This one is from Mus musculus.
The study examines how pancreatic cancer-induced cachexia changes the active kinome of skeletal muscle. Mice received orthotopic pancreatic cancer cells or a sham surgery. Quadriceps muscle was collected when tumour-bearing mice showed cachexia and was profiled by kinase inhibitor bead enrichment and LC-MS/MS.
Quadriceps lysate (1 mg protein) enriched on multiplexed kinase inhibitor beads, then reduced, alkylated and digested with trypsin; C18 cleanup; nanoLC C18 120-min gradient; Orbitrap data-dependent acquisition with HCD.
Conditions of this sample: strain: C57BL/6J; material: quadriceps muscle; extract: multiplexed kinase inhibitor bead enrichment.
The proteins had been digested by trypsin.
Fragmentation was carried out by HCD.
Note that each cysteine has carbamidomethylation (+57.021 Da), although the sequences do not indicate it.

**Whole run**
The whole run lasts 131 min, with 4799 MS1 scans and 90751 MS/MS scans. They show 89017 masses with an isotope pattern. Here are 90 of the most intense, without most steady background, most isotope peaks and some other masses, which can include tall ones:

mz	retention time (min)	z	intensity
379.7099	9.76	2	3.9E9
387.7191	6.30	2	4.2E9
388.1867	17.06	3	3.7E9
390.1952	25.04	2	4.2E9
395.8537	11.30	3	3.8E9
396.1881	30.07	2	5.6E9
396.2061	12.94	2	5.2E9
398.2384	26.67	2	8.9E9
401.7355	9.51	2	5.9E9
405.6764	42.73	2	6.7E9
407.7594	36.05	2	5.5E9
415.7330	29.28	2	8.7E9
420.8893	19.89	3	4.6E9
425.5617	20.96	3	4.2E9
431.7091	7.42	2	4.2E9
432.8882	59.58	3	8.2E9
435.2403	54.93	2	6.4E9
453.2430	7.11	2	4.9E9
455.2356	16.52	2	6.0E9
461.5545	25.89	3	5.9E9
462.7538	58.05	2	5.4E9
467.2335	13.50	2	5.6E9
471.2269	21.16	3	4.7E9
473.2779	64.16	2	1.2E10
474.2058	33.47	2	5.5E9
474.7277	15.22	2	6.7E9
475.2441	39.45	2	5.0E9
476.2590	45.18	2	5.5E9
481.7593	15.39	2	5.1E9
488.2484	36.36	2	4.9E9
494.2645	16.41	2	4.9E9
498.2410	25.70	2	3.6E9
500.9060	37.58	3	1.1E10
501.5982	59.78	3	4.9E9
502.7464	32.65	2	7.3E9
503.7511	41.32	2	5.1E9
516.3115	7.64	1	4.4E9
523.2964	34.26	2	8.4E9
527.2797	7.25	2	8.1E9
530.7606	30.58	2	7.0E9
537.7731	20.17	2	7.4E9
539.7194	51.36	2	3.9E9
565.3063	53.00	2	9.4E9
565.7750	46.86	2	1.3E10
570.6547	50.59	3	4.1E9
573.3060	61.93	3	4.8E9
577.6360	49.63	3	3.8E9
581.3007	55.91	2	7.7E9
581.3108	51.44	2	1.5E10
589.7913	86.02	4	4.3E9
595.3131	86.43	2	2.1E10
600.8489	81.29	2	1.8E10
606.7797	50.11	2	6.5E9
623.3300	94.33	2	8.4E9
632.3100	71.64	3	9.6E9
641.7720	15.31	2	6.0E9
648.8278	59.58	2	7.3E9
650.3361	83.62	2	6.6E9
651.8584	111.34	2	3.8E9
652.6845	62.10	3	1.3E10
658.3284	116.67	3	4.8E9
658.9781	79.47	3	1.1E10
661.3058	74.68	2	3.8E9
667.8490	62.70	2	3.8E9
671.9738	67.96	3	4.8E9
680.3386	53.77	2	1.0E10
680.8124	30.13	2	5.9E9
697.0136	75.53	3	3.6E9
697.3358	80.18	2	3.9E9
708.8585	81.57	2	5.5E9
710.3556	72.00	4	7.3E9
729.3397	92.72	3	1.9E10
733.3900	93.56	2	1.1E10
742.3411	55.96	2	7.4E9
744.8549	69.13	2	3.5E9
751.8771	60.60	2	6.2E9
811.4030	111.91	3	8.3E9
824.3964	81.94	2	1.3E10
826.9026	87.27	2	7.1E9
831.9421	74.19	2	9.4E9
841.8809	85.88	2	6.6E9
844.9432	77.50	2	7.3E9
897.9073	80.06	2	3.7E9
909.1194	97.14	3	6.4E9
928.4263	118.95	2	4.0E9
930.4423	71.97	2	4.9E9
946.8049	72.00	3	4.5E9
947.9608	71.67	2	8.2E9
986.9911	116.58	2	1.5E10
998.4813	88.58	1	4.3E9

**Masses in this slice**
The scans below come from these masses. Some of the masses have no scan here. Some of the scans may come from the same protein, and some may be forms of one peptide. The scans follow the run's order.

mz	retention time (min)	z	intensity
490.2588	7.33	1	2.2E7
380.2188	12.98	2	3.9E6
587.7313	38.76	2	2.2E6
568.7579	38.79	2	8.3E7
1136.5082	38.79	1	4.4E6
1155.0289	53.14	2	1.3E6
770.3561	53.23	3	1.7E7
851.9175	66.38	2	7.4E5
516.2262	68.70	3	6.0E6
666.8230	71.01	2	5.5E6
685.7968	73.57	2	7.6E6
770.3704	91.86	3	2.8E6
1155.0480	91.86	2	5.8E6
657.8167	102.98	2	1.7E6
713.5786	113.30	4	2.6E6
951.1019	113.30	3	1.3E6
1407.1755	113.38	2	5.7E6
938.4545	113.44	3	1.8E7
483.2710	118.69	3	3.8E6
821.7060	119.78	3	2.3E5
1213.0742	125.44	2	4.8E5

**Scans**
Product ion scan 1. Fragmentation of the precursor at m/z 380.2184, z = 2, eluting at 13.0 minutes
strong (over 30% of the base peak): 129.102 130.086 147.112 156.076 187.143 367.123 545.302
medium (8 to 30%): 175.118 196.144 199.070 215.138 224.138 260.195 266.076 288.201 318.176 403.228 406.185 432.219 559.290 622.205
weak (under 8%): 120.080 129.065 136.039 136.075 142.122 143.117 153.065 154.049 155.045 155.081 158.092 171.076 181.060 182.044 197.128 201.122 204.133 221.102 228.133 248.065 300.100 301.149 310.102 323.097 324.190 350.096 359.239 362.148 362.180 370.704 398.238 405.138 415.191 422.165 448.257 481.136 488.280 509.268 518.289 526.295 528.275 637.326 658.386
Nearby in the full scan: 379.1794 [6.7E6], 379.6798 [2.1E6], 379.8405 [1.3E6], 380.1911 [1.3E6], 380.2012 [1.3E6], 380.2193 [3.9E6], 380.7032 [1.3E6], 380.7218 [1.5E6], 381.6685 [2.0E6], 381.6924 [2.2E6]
Proposed peptides:
1. TILNNGK [confident]
Peak annotations:
mz,ion
129.102,y1-H2O
130.086,y1-NH3
147.112,y1
187.143,a2
197.128,b2-H2O
204.133,y2
215.138,b2
301.149,y3-NH3
318.176,y3
415.191,y4-NH3
432.219,y4
528.275,y5-NH3
545.302,y5
658.386,y6

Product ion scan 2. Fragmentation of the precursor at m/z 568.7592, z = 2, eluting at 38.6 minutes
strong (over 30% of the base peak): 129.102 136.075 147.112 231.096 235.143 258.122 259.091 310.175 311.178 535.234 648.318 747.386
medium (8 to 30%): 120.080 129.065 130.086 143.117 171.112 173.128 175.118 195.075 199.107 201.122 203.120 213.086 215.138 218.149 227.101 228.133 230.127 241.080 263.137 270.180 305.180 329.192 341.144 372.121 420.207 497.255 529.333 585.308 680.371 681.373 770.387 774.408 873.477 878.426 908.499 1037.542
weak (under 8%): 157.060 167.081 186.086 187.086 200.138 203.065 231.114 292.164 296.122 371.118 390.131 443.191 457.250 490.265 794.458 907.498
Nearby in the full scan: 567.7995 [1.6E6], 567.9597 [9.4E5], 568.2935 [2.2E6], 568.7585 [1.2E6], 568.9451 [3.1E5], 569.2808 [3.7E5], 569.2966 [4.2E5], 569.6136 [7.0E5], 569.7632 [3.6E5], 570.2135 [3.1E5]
Proposed peptides:
1. EEMVLDDSAK [confident]
Peak annotations:
mz,ion
129.102,y1-H2O
130.086,y1-NH3
147.112,y1
200.138,y2-H2O
201.122,y2-NH3
218.149,y2
231.096,a2
241.080,b2-H2O
259.091,b2
305.180,y3
372.121,b3-H2O
390.131,b3
420.207,y4
535.234,y5
648.318,y6
747.386,y7
878.426,y8
Probably mixed in: VAVVQYSGQGQQQPGR [z=3] - b2 171.112, y1 175.118, b3 270.180, y3 329.192, y4 457.250, y5 585.308, y7 770.387

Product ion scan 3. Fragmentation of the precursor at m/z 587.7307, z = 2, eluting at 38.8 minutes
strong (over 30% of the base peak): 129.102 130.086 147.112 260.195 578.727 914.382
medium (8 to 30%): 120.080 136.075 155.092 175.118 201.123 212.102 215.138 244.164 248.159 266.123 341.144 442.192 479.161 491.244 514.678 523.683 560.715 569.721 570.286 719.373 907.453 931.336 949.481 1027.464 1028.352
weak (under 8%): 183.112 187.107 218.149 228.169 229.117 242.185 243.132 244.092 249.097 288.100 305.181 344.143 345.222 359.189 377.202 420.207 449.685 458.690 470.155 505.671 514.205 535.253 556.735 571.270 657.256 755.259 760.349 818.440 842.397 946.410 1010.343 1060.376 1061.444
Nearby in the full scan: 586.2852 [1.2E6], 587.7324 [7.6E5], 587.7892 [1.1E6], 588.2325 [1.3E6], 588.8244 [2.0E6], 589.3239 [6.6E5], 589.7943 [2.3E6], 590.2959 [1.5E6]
Against scan 2, the neutral mass is about 37.94 Da heavier. The peaks in common include scan 2's y1, y2, y3 and y4.
Proposed peptides:
1. EEMVLDDSAK and a calcium ion in place of two protons (+37.947 Da), position not fixed by the fragments [fairly confident]
Peak annotations:
mz,ion
129.102,y1-H2O
130.086,y1-NH3
147.112,y1
201.123,y2-NH3
218.149,y2
305.181,y3
420.207,y4
449.685,y8-H2O²⁺
458.690,y8²⁺
514.205,y9-H2O²⁺
578.727,precursor-H2O²⁺
755.259,b6
1010.343,b9-H2O
1028.352,b9

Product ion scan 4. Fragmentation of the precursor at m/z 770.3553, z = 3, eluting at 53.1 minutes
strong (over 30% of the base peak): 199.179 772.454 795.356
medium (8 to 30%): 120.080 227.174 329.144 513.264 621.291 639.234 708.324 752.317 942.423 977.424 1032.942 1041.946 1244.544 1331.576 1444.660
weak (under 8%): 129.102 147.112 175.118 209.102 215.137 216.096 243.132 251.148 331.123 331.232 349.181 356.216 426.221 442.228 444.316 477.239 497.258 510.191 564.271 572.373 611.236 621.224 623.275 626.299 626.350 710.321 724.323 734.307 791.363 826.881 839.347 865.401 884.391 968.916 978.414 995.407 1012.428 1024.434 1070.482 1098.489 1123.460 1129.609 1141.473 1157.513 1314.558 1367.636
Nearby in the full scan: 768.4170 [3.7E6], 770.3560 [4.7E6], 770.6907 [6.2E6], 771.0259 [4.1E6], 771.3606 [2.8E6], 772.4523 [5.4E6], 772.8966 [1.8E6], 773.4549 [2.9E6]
Proposed peptides:
1. LLEGEDAHLSSSQFSSGSQSSR [confident]
Peak annotations:
mz,ion
120.080,immonium F
175.118,y1
199.179,a2
209.102,int(AH)
215.137,int(LE-CO)
216.096,int(SQ)
227.174,b2
243.132,int(LE)
251.148,int(HL)
349.181,y3
356.216,b3
477.239,y4
564.271,y5
621.291,y6
708.324,y7
791.363,y15²⁺
795.356,y8
826.881,y16²⁺
865.401,b8
884.391,y17²⁺
942.423,y9
968.916,y19-NH3²⁺
977.424,y19²⁺
1032.942,y20-H2O²⁺
1041.946,y20²⁺
1070.482,y10
1098.489,y21²⁺
1157.513,y11
1244.544,y12
1314.558,y13-NH3
1331.576,y13
1367.636,b13
1444.660,y14

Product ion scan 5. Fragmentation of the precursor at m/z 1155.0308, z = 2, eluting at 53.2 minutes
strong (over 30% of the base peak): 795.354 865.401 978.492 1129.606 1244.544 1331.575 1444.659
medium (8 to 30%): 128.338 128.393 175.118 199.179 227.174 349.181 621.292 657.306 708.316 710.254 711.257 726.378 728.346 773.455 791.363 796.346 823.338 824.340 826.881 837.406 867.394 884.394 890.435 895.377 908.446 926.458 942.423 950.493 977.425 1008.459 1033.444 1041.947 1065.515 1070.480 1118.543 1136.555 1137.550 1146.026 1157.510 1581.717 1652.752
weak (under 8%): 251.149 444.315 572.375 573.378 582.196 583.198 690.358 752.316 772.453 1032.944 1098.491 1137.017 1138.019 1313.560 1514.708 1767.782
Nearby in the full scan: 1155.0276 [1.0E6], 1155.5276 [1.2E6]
The same neutral mass as scan 4, at another charge and at about the same time. Shared peaks include that scan's y13, y14, y15²⁺, y16²⁺, y17²⁺, y19²⁺, y20²⁺ and y21²⁺.
Proposed peptides:
1. LLEGEDAHLSSSQFSSGSQSSR [confident]
Peak annotations:
mz,ion
175.118,y1
199.179,a2
227.174,b2
251.149,int(HL)
349.181,y3
621.292,y6
657.306,b6
728.346,b7
791.363,y15²⁺
795.354,y8
826.881,y16²⁺
837.406,a8
865.401,b8
884.394,y17²⁺
942.423,y9
950.493,a9
977.425,y19²⁺
978.492,b9
1032.944,y20-H2O²⁺
1033.444,y20-H2O²⁺+i
1041.947,y20²⁺
1065.515,b10
1070.480,y10
1098.491,y21²⁺
1146.026,precursor-H2O²⁺
1157.510,y11
1244.544,y12
1313.560,y13-H2O
1331.575,y13
1444.659,y14
1514.708,b14
1581.717,y15
1652.752,y16
1767.782,y17

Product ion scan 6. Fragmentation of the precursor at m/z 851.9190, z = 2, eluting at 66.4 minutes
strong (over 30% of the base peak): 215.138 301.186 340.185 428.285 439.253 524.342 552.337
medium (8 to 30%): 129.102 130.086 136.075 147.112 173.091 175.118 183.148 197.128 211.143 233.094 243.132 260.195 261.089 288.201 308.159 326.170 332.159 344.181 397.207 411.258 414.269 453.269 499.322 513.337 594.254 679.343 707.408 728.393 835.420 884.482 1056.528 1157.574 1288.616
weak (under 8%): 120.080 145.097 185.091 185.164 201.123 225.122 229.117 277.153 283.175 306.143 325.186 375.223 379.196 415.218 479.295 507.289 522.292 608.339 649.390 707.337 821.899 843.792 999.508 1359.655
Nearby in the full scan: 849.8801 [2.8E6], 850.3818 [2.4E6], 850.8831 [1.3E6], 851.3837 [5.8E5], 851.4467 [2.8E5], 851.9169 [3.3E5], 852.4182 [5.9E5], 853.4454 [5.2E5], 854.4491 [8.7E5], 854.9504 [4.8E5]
Proposed peptides:
1. EITAMTGDGVNDAPALK [confident]
Peak annotations:
mz,ion
129.102,y1-H2O
130.086,y1-NH3
147.112,y1
215.138,a2
225.122,b2-H2O
243.132,b2
260.195,y2
326.170,b3-H2O
344.181,b3
397.207,b4-H2O
411.258,y4-NH3
415.218,b4
428.285,y4
499.322,y5
728.393,y7
884.482,y9
999.508,y10
1056.528,y11
1157.574,y12
1288.616,y13
1359.655,y14

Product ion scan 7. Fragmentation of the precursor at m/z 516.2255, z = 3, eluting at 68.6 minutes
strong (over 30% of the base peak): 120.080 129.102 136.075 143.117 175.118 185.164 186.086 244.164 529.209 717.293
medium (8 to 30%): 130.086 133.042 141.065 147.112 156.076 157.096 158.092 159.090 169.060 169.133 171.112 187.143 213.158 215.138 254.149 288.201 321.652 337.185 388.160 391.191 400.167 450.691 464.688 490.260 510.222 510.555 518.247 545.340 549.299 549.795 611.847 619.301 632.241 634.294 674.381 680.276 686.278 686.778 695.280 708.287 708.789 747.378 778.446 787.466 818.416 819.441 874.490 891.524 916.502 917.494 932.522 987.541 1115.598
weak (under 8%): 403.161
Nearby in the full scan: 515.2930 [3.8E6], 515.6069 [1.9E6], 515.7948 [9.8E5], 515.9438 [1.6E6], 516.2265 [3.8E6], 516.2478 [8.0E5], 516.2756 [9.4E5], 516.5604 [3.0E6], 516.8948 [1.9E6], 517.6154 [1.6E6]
Proposed peptides:
1. IGIFSENEEVTDR + a calcium ion in place of two protons (+37.947 Da) (site open) [fairly confident]
Peak annotations:
mz,ion
120.080,immonium F
143.117,a2
158.092,y1-NH3
171.112,b2
175.118,y1
391.191,y3
490.260,y4
510.222,precursor-H2O³⁺
510.555,precursor-NH3³⁺
619.301,y5
632.241,y10²⁺
680.276,y11-NH3²⁺
708.287,y12-H2O²⁺
708.789,y12-H2O²⁺+i
717.293,y12²⁺

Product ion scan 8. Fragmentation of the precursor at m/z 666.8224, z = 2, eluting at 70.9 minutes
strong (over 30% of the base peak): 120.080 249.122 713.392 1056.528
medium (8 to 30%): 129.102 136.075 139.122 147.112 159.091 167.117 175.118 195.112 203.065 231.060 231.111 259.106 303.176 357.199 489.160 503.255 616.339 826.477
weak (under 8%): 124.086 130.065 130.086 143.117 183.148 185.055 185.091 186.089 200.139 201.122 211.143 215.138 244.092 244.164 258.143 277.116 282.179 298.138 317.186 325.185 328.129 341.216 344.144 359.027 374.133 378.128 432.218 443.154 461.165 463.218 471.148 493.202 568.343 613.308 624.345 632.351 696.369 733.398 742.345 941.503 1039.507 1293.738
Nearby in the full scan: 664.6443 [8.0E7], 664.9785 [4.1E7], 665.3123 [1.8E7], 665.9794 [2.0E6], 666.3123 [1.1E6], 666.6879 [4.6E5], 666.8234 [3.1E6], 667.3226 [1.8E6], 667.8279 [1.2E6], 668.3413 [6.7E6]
Proposed peptides:
1. EFDDLPLAEQR [confident]
Peak annotations:
mz,ion
120.080,immonium F
175.118,y1
183.148,int(LP-CO)
203.065,int(DD-CO)
211.143,int(LP)
231.060,int(DD)
249.122,a2
259.106,b2-H2O
277.116,b2
282.179,int(PLA)
303.176,y2
344.144,int(DDL)
357.199,y6²⁺
374.133,b3-H2O
378.128,int(FDD)
432.218,y3
489.160,b4-H2O
503.255,y4
616.339,y5
696.369,y6-NH3
713.392,y6
826.477,y7
941.503,y8
1039.507,y9-NH3
1056.528,y9

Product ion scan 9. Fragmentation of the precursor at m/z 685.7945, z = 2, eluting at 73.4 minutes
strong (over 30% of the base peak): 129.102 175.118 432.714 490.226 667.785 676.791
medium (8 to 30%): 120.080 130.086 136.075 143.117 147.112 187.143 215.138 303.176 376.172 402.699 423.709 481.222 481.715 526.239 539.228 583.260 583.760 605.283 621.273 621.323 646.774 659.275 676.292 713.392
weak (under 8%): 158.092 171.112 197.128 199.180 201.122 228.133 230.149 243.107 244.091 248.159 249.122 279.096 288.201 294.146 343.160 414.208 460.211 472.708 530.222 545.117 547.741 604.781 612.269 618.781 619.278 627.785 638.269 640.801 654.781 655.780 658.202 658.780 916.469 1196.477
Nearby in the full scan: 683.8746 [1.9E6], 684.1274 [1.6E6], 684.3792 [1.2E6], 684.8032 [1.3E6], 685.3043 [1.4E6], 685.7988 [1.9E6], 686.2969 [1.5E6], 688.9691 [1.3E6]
Proposed peptides: no confident match

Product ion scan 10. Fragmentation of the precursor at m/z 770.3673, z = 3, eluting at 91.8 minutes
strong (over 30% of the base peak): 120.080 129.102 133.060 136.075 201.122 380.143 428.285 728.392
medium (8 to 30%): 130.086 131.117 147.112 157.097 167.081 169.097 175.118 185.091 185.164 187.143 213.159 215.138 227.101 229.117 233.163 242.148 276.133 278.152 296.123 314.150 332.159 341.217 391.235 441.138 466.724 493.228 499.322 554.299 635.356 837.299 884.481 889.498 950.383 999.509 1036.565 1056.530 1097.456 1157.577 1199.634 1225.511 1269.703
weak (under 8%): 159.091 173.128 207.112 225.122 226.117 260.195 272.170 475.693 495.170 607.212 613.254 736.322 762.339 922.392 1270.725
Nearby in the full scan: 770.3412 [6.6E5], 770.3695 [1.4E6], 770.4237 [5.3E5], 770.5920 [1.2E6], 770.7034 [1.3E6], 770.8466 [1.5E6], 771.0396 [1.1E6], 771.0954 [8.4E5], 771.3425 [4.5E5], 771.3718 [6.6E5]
Compared with scan 6, this peptide measures about 606.26 Da heavier. Shared peaks include scan 6's y2, y4, y5, y7, y9, y10, y11 and y12.
Proposed peptides:
1. LQSYDEITAMTGDGVNDAPALK [confident]
Peak annotations:
mz,ion
129.102,y1-H2O
130.086,y1-NH3
136.075,immonium Y
147.112,y1
225.122,b2-NH3
242.148,b2
260.195,y2
428.285,y4
495.170,int(SYDE)
499.322,y5
728.392,y7
884.481,y9
999.509,y10
1056.530,y11
1157.577,y12

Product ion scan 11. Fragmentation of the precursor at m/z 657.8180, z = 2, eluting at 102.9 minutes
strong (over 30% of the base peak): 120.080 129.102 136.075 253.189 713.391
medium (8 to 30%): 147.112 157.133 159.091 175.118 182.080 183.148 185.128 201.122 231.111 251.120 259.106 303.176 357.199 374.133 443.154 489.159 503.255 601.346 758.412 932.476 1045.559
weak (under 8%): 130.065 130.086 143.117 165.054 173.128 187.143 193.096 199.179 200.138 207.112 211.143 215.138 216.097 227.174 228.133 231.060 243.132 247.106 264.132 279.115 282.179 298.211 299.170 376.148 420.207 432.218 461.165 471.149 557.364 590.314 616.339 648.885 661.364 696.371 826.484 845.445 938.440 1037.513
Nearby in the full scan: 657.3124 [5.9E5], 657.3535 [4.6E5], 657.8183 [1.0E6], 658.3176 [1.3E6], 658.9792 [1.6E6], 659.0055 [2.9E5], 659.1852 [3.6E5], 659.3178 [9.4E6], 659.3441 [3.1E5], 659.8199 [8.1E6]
Proposed peptides:
1. EFDD(-h2o)LPLAEQR [tentative]
2. EFD(-h2o)DLPLAEQR [doubtful]
3. E(-h2o)FDDLPLAEQR [doubtful]
The fragments leave the site open.
Peak annotations for the leading candidate:
mz,ion
120.080,immonium F
175.118,y1
259.106,b2-H2O
282.179,int(PLA)
303.176,y2
357.199,y6²⁺
374.133,b3-H2O
432.218,y3
461.165,a4
471.149,b4-H2O
489.159,b4
503.255,y4
616.339,y5
696.371,y6-NH3
713.391,y6

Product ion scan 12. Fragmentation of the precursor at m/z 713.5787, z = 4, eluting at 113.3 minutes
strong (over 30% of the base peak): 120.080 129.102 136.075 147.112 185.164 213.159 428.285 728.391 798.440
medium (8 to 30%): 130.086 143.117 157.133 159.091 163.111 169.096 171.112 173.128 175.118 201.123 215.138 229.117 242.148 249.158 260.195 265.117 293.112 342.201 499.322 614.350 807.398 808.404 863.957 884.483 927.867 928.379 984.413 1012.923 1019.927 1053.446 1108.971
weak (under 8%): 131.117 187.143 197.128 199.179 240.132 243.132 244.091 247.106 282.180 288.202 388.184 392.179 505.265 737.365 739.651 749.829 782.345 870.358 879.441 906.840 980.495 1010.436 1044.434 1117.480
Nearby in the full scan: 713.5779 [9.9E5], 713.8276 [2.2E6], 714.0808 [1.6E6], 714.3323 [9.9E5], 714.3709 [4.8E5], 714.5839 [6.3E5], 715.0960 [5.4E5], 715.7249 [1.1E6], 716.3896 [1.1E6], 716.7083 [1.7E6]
Proposed peptides:
1. IVEYLQSYDEITAMTGDGVNDAPALK with a calcium ion in place of two protons (+37.947 Da) (unlocalised) [tentative]
Peak annotations:
mz,ion
129.102,y1-H2O
130.086,y1-NH3
136.075,immonium Y
147.112,y1
169.096,int(AP)
185.164,a2
187.143,int(IT-CO)
197.128,int(IT-H2O)
201.123,int(VE-CO)
213.159,b2
215.138,int(IT)
229.117,int(VE)
240.132,int(APA)
242.148,int(LQ)
243.132,int(EI)
260.195,y2
265.117,int(EY-CO)
282.180,int(PAL)
293.112,int(EY)
342.201,b3
392.179,int(VEY)
428.285,y4
499.322,y5
505.265,b4
614.350,y6
728.391,y7
884.483,y9
1053.446,y20²⁺
1108.971,y21-NH3²⁺
1117.480,y21²⁺

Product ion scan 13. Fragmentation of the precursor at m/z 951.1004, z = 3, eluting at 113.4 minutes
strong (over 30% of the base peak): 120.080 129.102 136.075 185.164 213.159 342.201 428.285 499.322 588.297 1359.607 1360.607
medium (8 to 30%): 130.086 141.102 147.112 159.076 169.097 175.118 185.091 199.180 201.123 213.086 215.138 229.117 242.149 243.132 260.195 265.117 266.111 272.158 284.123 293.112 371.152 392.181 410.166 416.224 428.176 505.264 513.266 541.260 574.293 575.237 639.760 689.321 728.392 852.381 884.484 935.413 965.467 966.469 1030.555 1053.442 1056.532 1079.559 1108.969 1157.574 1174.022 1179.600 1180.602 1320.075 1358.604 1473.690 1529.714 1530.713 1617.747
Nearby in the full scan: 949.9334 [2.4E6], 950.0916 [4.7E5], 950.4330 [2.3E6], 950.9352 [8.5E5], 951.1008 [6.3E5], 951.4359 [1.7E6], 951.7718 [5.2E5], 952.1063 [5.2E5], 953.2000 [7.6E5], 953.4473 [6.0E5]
Proposed peptides:
1. IVEYLQSYDEITAMTGDGVNDAPALK with a calcium ion in place of two protons (+37.947 Da) (unlocalised) [tentative]
Peak annotations:
mz,ion
129.102,y1-H2O
130.086,y1-NH3
136.075,immonium Y
141.102,int(AP-CO)
147.112,y1
159.076,int(TG)
169.097,int(AP)
185.164,a2
201.123,int(VE-CO)
213.159,b2
215.138,int(IT)
229.117,int(VE)
242.149,int(LQ)
260.195,y2
265.117,int(EY-CO)
284.123,int(DAP)
293.112,int(EY)
342.201,b3
392.181,int(VEY)
428.285,y4
499.322,y5
505.264,b4
728.392,y7
884.484,y9
1053.442,y20²⁺
1056.532,y11
1108.969,y21-NH3²⁺
1157.574,y12
1174.022,y22²⁺
1320.075,y24²⁺
1360.607,y25-H2O²⁺

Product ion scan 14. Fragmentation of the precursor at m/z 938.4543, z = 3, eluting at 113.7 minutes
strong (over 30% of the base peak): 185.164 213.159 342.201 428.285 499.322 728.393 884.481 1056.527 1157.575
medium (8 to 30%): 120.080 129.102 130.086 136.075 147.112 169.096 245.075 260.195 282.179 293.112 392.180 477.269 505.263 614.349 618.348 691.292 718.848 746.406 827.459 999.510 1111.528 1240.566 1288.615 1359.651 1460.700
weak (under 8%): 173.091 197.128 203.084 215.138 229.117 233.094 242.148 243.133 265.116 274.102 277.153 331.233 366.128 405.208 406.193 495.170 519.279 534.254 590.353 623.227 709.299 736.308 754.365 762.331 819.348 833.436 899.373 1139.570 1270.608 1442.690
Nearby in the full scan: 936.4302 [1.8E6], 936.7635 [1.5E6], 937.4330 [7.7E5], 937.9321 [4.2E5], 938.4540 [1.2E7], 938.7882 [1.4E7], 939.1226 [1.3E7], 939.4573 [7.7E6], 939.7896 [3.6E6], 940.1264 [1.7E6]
Relative to scan 10, this peptide measures about 504.26 Da heavier. The peaks in common include that scan's y2, y4, y5, y7, y9, y10, y11 and y12. Moved by the same mass: scan 10's b2 to 746.406 (b6 here).
Proposed peptides:
1. IVEYLQSYDEITAMTGDGVNDAPALK [confident]
Peak annotations:
mz,ion
129.102,y1-H2O
130.086,y1-NH3
136.075,immonium Y
147.112,y1
169.096,int(AP)
173.091,int(TA)
185.164,a2
197.128,int(IT-H2O)
203.084,int(AM)
213.159,b2
215.138,int(IT)
229.117,int(VE)
233.094,int(MT)
242.148,int(LQ)
243.133,int(EI)
245.075,int(DE)
260.195,y2
265.116,int(EY-CO)
274.102,int(TGD)
277.153,int(YL)
282.179,int(PAL)
293.112,int(EY)
331.233,y3
342.201,b3
366.128,int(SYD)
392.180,int(VEY)
406.193,int(EYL)
428.285,y4
477.269,a4
495.170,int(SYDE)
499.322,y5
505.263,b4
534.254,int(EYLQ)
590.353,a5
614.349,y6
618.348,b5
728.393,y7
746.406,b6
827.459,y8
833.436,b7
884.481,y9
999.510,y10
1056.527,y11
1111.528,b9
1139.570,y12-H2O
1157.575,y12
1240.566,b10
1270.608,y13-H2O
1288.615,y13
1359.651,y14
1442.690,y15-H2O
1460.700,y15

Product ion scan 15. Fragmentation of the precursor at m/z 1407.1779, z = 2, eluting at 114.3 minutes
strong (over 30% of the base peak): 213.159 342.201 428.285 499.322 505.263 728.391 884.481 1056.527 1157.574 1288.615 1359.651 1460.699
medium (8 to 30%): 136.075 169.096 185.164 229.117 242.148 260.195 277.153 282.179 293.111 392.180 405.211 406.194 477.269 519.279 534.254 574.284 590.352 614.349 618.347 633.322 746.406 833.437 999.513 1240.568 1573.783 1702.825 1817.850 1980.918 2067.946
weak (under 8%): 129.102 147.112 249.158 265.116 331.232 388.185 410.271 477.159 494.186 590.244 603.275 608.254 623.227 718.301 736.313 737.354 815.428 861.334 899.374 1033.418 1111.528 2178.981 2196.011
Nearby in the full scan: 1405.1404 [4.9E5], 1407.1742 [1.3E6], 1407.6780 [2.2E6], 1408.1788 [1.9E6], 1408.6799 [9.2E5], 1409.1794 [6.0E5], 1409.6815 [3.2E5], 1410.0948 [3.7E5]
Same neutral mass as scan 14, at another charge. Recurring here: that scan's y7, y9, y10, y11, y12, y13, y14 and y15.
Proposed peptides:
1. IVEYLQSYDEITAMTGDGVNDAPALK [confident]
Peak annotations:
mz,ion
129.102,y1-H2O
136.075,immonium Y
147.112,y1
169.096,int(AP)
185.164,a2
213.159,b2
229.117,int(VE)
242.148,int(LQ)
249.158,int(YL-CO)
260.195,y2
265.116,int(EY-CO)
277.153,int(YL)
282.179,int(PAL)
293.111,int(EY)
331.232,y3
342.201,b3
388.185,int(EYL-H2O)
392.180,int(VEY)
405.211,int(YLQ)
406.194,int(EYL)
428.285,y4
477.269,a4
494.186,int(QSYD)
499.322,y5
505.263,b4
534.254,int(EYLQ)
590.352,a5
614.349,y6
618.347,b5
728.391,y7
746.406,b6
815.428,b7-H2O
833.437,b7
884.481,y9
999.513,y10
1056.527,y11
1111.528,b9
1157.574,y12
1240.568,b10
1288.615,y13
1359.651,y14
1460.699,y15
1573.783,y16
1702.825,y17
1817.850,y18
1980.918,y19
2067.946,y20
2178.981,y21-NH3
2196.011,y21

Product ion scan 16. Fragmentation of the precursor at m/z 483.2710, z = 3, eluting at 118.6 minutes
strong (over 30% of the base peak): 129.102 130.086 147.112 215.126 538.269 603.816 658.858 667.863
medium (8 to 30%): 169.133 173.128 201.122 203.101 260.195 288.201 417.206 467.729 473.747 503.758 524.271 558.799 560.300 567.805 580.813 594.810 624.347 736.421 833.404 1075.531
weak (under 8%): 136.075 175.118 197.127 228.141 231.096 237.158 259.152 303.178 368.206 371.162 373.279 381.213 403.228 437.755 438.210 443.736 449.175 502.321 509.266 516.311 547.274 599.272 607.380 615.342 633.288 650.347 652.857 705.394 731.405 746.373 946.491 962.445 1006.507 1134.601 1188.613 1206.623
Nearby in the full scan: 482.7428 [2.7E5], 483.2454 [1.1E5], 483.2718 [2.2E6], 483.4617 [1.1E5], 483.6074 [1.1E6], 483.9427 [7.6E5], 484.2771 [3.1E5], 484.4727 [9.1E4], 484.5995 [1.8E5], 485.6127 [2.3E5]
Proposed peptides:
1. ISLPVIGLDELLK + a calcium ion in place of two protons (+37.947 Da) (site open) [fairly confident]
Peak annotations:
mz,ion
129.102,y1-H2O
130.086,y1-NH3
147.112,y1
169.133,int(PV-CO)
173.128,a2
197.127,int(PV)
201.122,b2
260.195,y2
373.279,y3
502.321,y4
558.799,y10-H2O²⁺
567.805,y10²⁺
615.342,y11-H2O²⁺
624.347,y11²⁺
633.288,int(PVIGLD(ca))
658.858,y12-H2O²⁺
667.863,y12²⁺
946.491,b9
1075.531,b10
1134.601,y10
1188.613,b11

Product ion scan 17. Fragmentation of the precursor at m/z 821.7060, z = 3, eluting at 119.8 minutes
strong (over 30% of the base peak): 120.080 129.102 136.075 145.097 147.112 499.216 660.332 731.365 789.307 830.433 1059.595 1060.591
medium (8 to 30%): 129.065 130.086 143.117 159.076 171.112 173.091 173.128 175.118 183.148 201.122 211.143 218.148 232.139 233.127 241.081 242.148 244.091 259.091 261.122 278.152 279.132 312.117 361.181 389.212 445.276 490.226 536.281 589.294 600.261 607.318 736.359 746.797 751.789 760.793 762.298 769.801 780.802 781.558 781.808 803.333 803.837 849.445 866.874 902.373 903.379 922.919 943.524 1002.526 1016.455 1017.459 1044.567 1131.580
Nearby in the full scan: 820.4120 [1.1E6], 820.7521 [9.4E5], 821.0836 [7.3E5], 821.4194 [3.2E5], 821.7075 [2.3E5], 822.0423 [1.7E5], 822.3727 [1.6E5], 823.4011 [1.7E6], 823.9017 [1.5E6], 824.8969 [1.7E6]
Proposed peptides:
1. TASEMVLADDNFSTIVAAVEEGR with a potassium ion in place of a proton (+37.956 Da); the site is not settled [fairly confident]
Peak annotations:
mz,ion
120.080,immonium F
145.097,a2
173.091,b2
175.118,y1
232.139,y2
242.148,int(VAA)
361.181,y3
490.226,y4
589.294,y5
660.332,y6
731.365,y7
830.433,y8
922.919,y17²⁺
943.524,y9
1044.567,y10
1131.580,y11

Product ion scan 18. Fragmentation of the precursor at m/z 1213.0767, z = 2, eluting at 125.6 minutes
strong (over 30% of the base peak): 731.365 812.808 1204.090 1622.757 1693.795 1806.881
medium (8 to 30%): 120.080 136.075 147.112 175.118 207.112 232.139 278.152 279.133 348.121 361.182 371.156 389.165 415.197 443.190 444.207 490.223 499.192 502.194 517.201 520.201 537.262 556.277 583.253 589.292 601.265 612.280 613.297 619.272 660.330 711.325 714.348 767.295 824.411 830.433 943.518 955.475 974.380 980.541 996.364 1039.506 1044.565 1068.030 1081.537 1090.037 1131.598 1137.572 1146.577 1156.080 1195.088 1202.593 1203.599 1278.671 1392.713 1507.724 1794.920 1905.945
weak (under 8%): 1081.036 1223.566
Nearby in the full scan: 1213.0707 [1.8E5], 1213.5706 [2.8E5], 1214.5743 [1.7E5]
Against scan 17, this peptide measures about 37.96 Da lighter. The peaks in common include that scan's y4, y5, y6, y7, y8, y9, y10 and y11.
Proposed peptides:
1. TASEMVLADDNFSTIVAAVEEGR [confident]
Peak annotations:
mz,ion
120.080,immonium F
175.118,y1
232.139,y2
348.121,int(SEM)
361.182,y3
371.156,b4-H2O
389.165,b4
490.223,y4
502.194,b5-H2O
520.201,b5
589.292,y5
601.265,b6-H2O
619.272,b6
660.330,y6
714.348,b7-H2O
731.365,y7
830.433,y8
943.518,y9
1044.565,y10
1131.598,y11
1278.671,y12
1392.713,y13
1507.724,y14
1622.757,y15
1693.795,y16
1806.881,y17
1905.945,y18

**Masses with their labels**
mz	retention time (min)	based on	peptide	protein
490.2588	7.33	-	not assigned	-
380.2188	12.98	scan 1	TILNNGK	Ca3
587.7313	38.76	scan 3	EEMVLDDSAK + a calcium ion in place of two protons (+37.947 Da) (site open)	Atp2a1
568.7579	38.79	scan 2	EEMVLDDSAK	Atp2a1
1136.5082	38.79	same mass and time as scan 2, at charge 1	EEMVLDDSAK	Atp2a1
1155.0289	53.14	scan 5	LLEGEDAHLSSSQFSSGSQSSR	KRT14 of Homo sapiens (or a close relative), a contaminant
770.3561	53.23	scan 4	LLEGEDAHLSSSQFSSGSQSSR	KRT14 of Homo sapiens (or a close relative), a contaminant
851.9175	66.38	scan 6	EITAMTGDGVNDAPALK	Atp2a1 (or a close relative)
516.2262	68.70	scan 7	IGIFSENEEVTDR with a calcium ion in place of two protons (+37.947 Da) (unlocalised)	Atp2a1
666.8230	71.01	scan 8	EFDDLPLAEQR	Atp2a1
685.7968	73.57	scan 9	not assigned	-
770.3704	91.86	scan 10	LQSYDEITAMTGDGVNDAPALK	Atp2a1
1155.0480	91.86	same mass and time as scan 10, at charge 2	LQSYDEITAMTGDGVNDAPALK	Atp2a1
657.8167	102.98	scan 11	EFDD(-h2o)LPLAEQR (site uncertain)	Atp2a1
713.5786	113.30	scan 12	IVEYLQSYDEITAMTGDGVNDAPALK with a calcium ion in place of two protons (+37.947 Da); the site is not settled (only a guess)	Atp2a1, if the peptide is right
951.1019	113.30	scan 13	IVEYLQSYDEITAMTGDGVNDAPALK with a calcium ion in place of two protons (+37.947 Da); the site is not settled (only a guess)	Atp2a1, if the peptide is right
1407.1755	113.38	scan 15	IVEYLQSYDEITAMTGDGVNDAPALK	Atp2a1
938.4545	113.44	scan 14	IVEYLQSYDEITAMTGDGVNDAPALK	Atp2a1
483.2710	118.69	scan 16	ISLPVIGLDELLK with a calcium ion in place of two protons (+37.947 Da) (unlocalised)	Atp2a1
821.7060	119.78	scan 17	TASEMVLADDNFSTIVAAVEEGR and a potassium ion in place of a proton (+37.956 Da), position not fixed by the fragments	Atp2a1 (or a close relative)
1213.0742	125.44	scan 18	TASEMVLADDNFSTIVAAVEEGR	Atp2a1 (or a close relative)

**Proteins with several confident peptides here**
- Scans 2, 3, 6, 7, 8, 10, 11, 14, 15, 16, 17 and 18: 8 peptides of Sarcoplasmic/endoplasmic reticulum calcium ATPase 1 (Atp2a1, Q8R429). These scans cover residues 574-583, 639-651, 657-667, 687-712, 729-751 and 973-985 of its 994 residues. 2 of the peptides could also come from a close relative. Scans 12 and 13 may belong here too.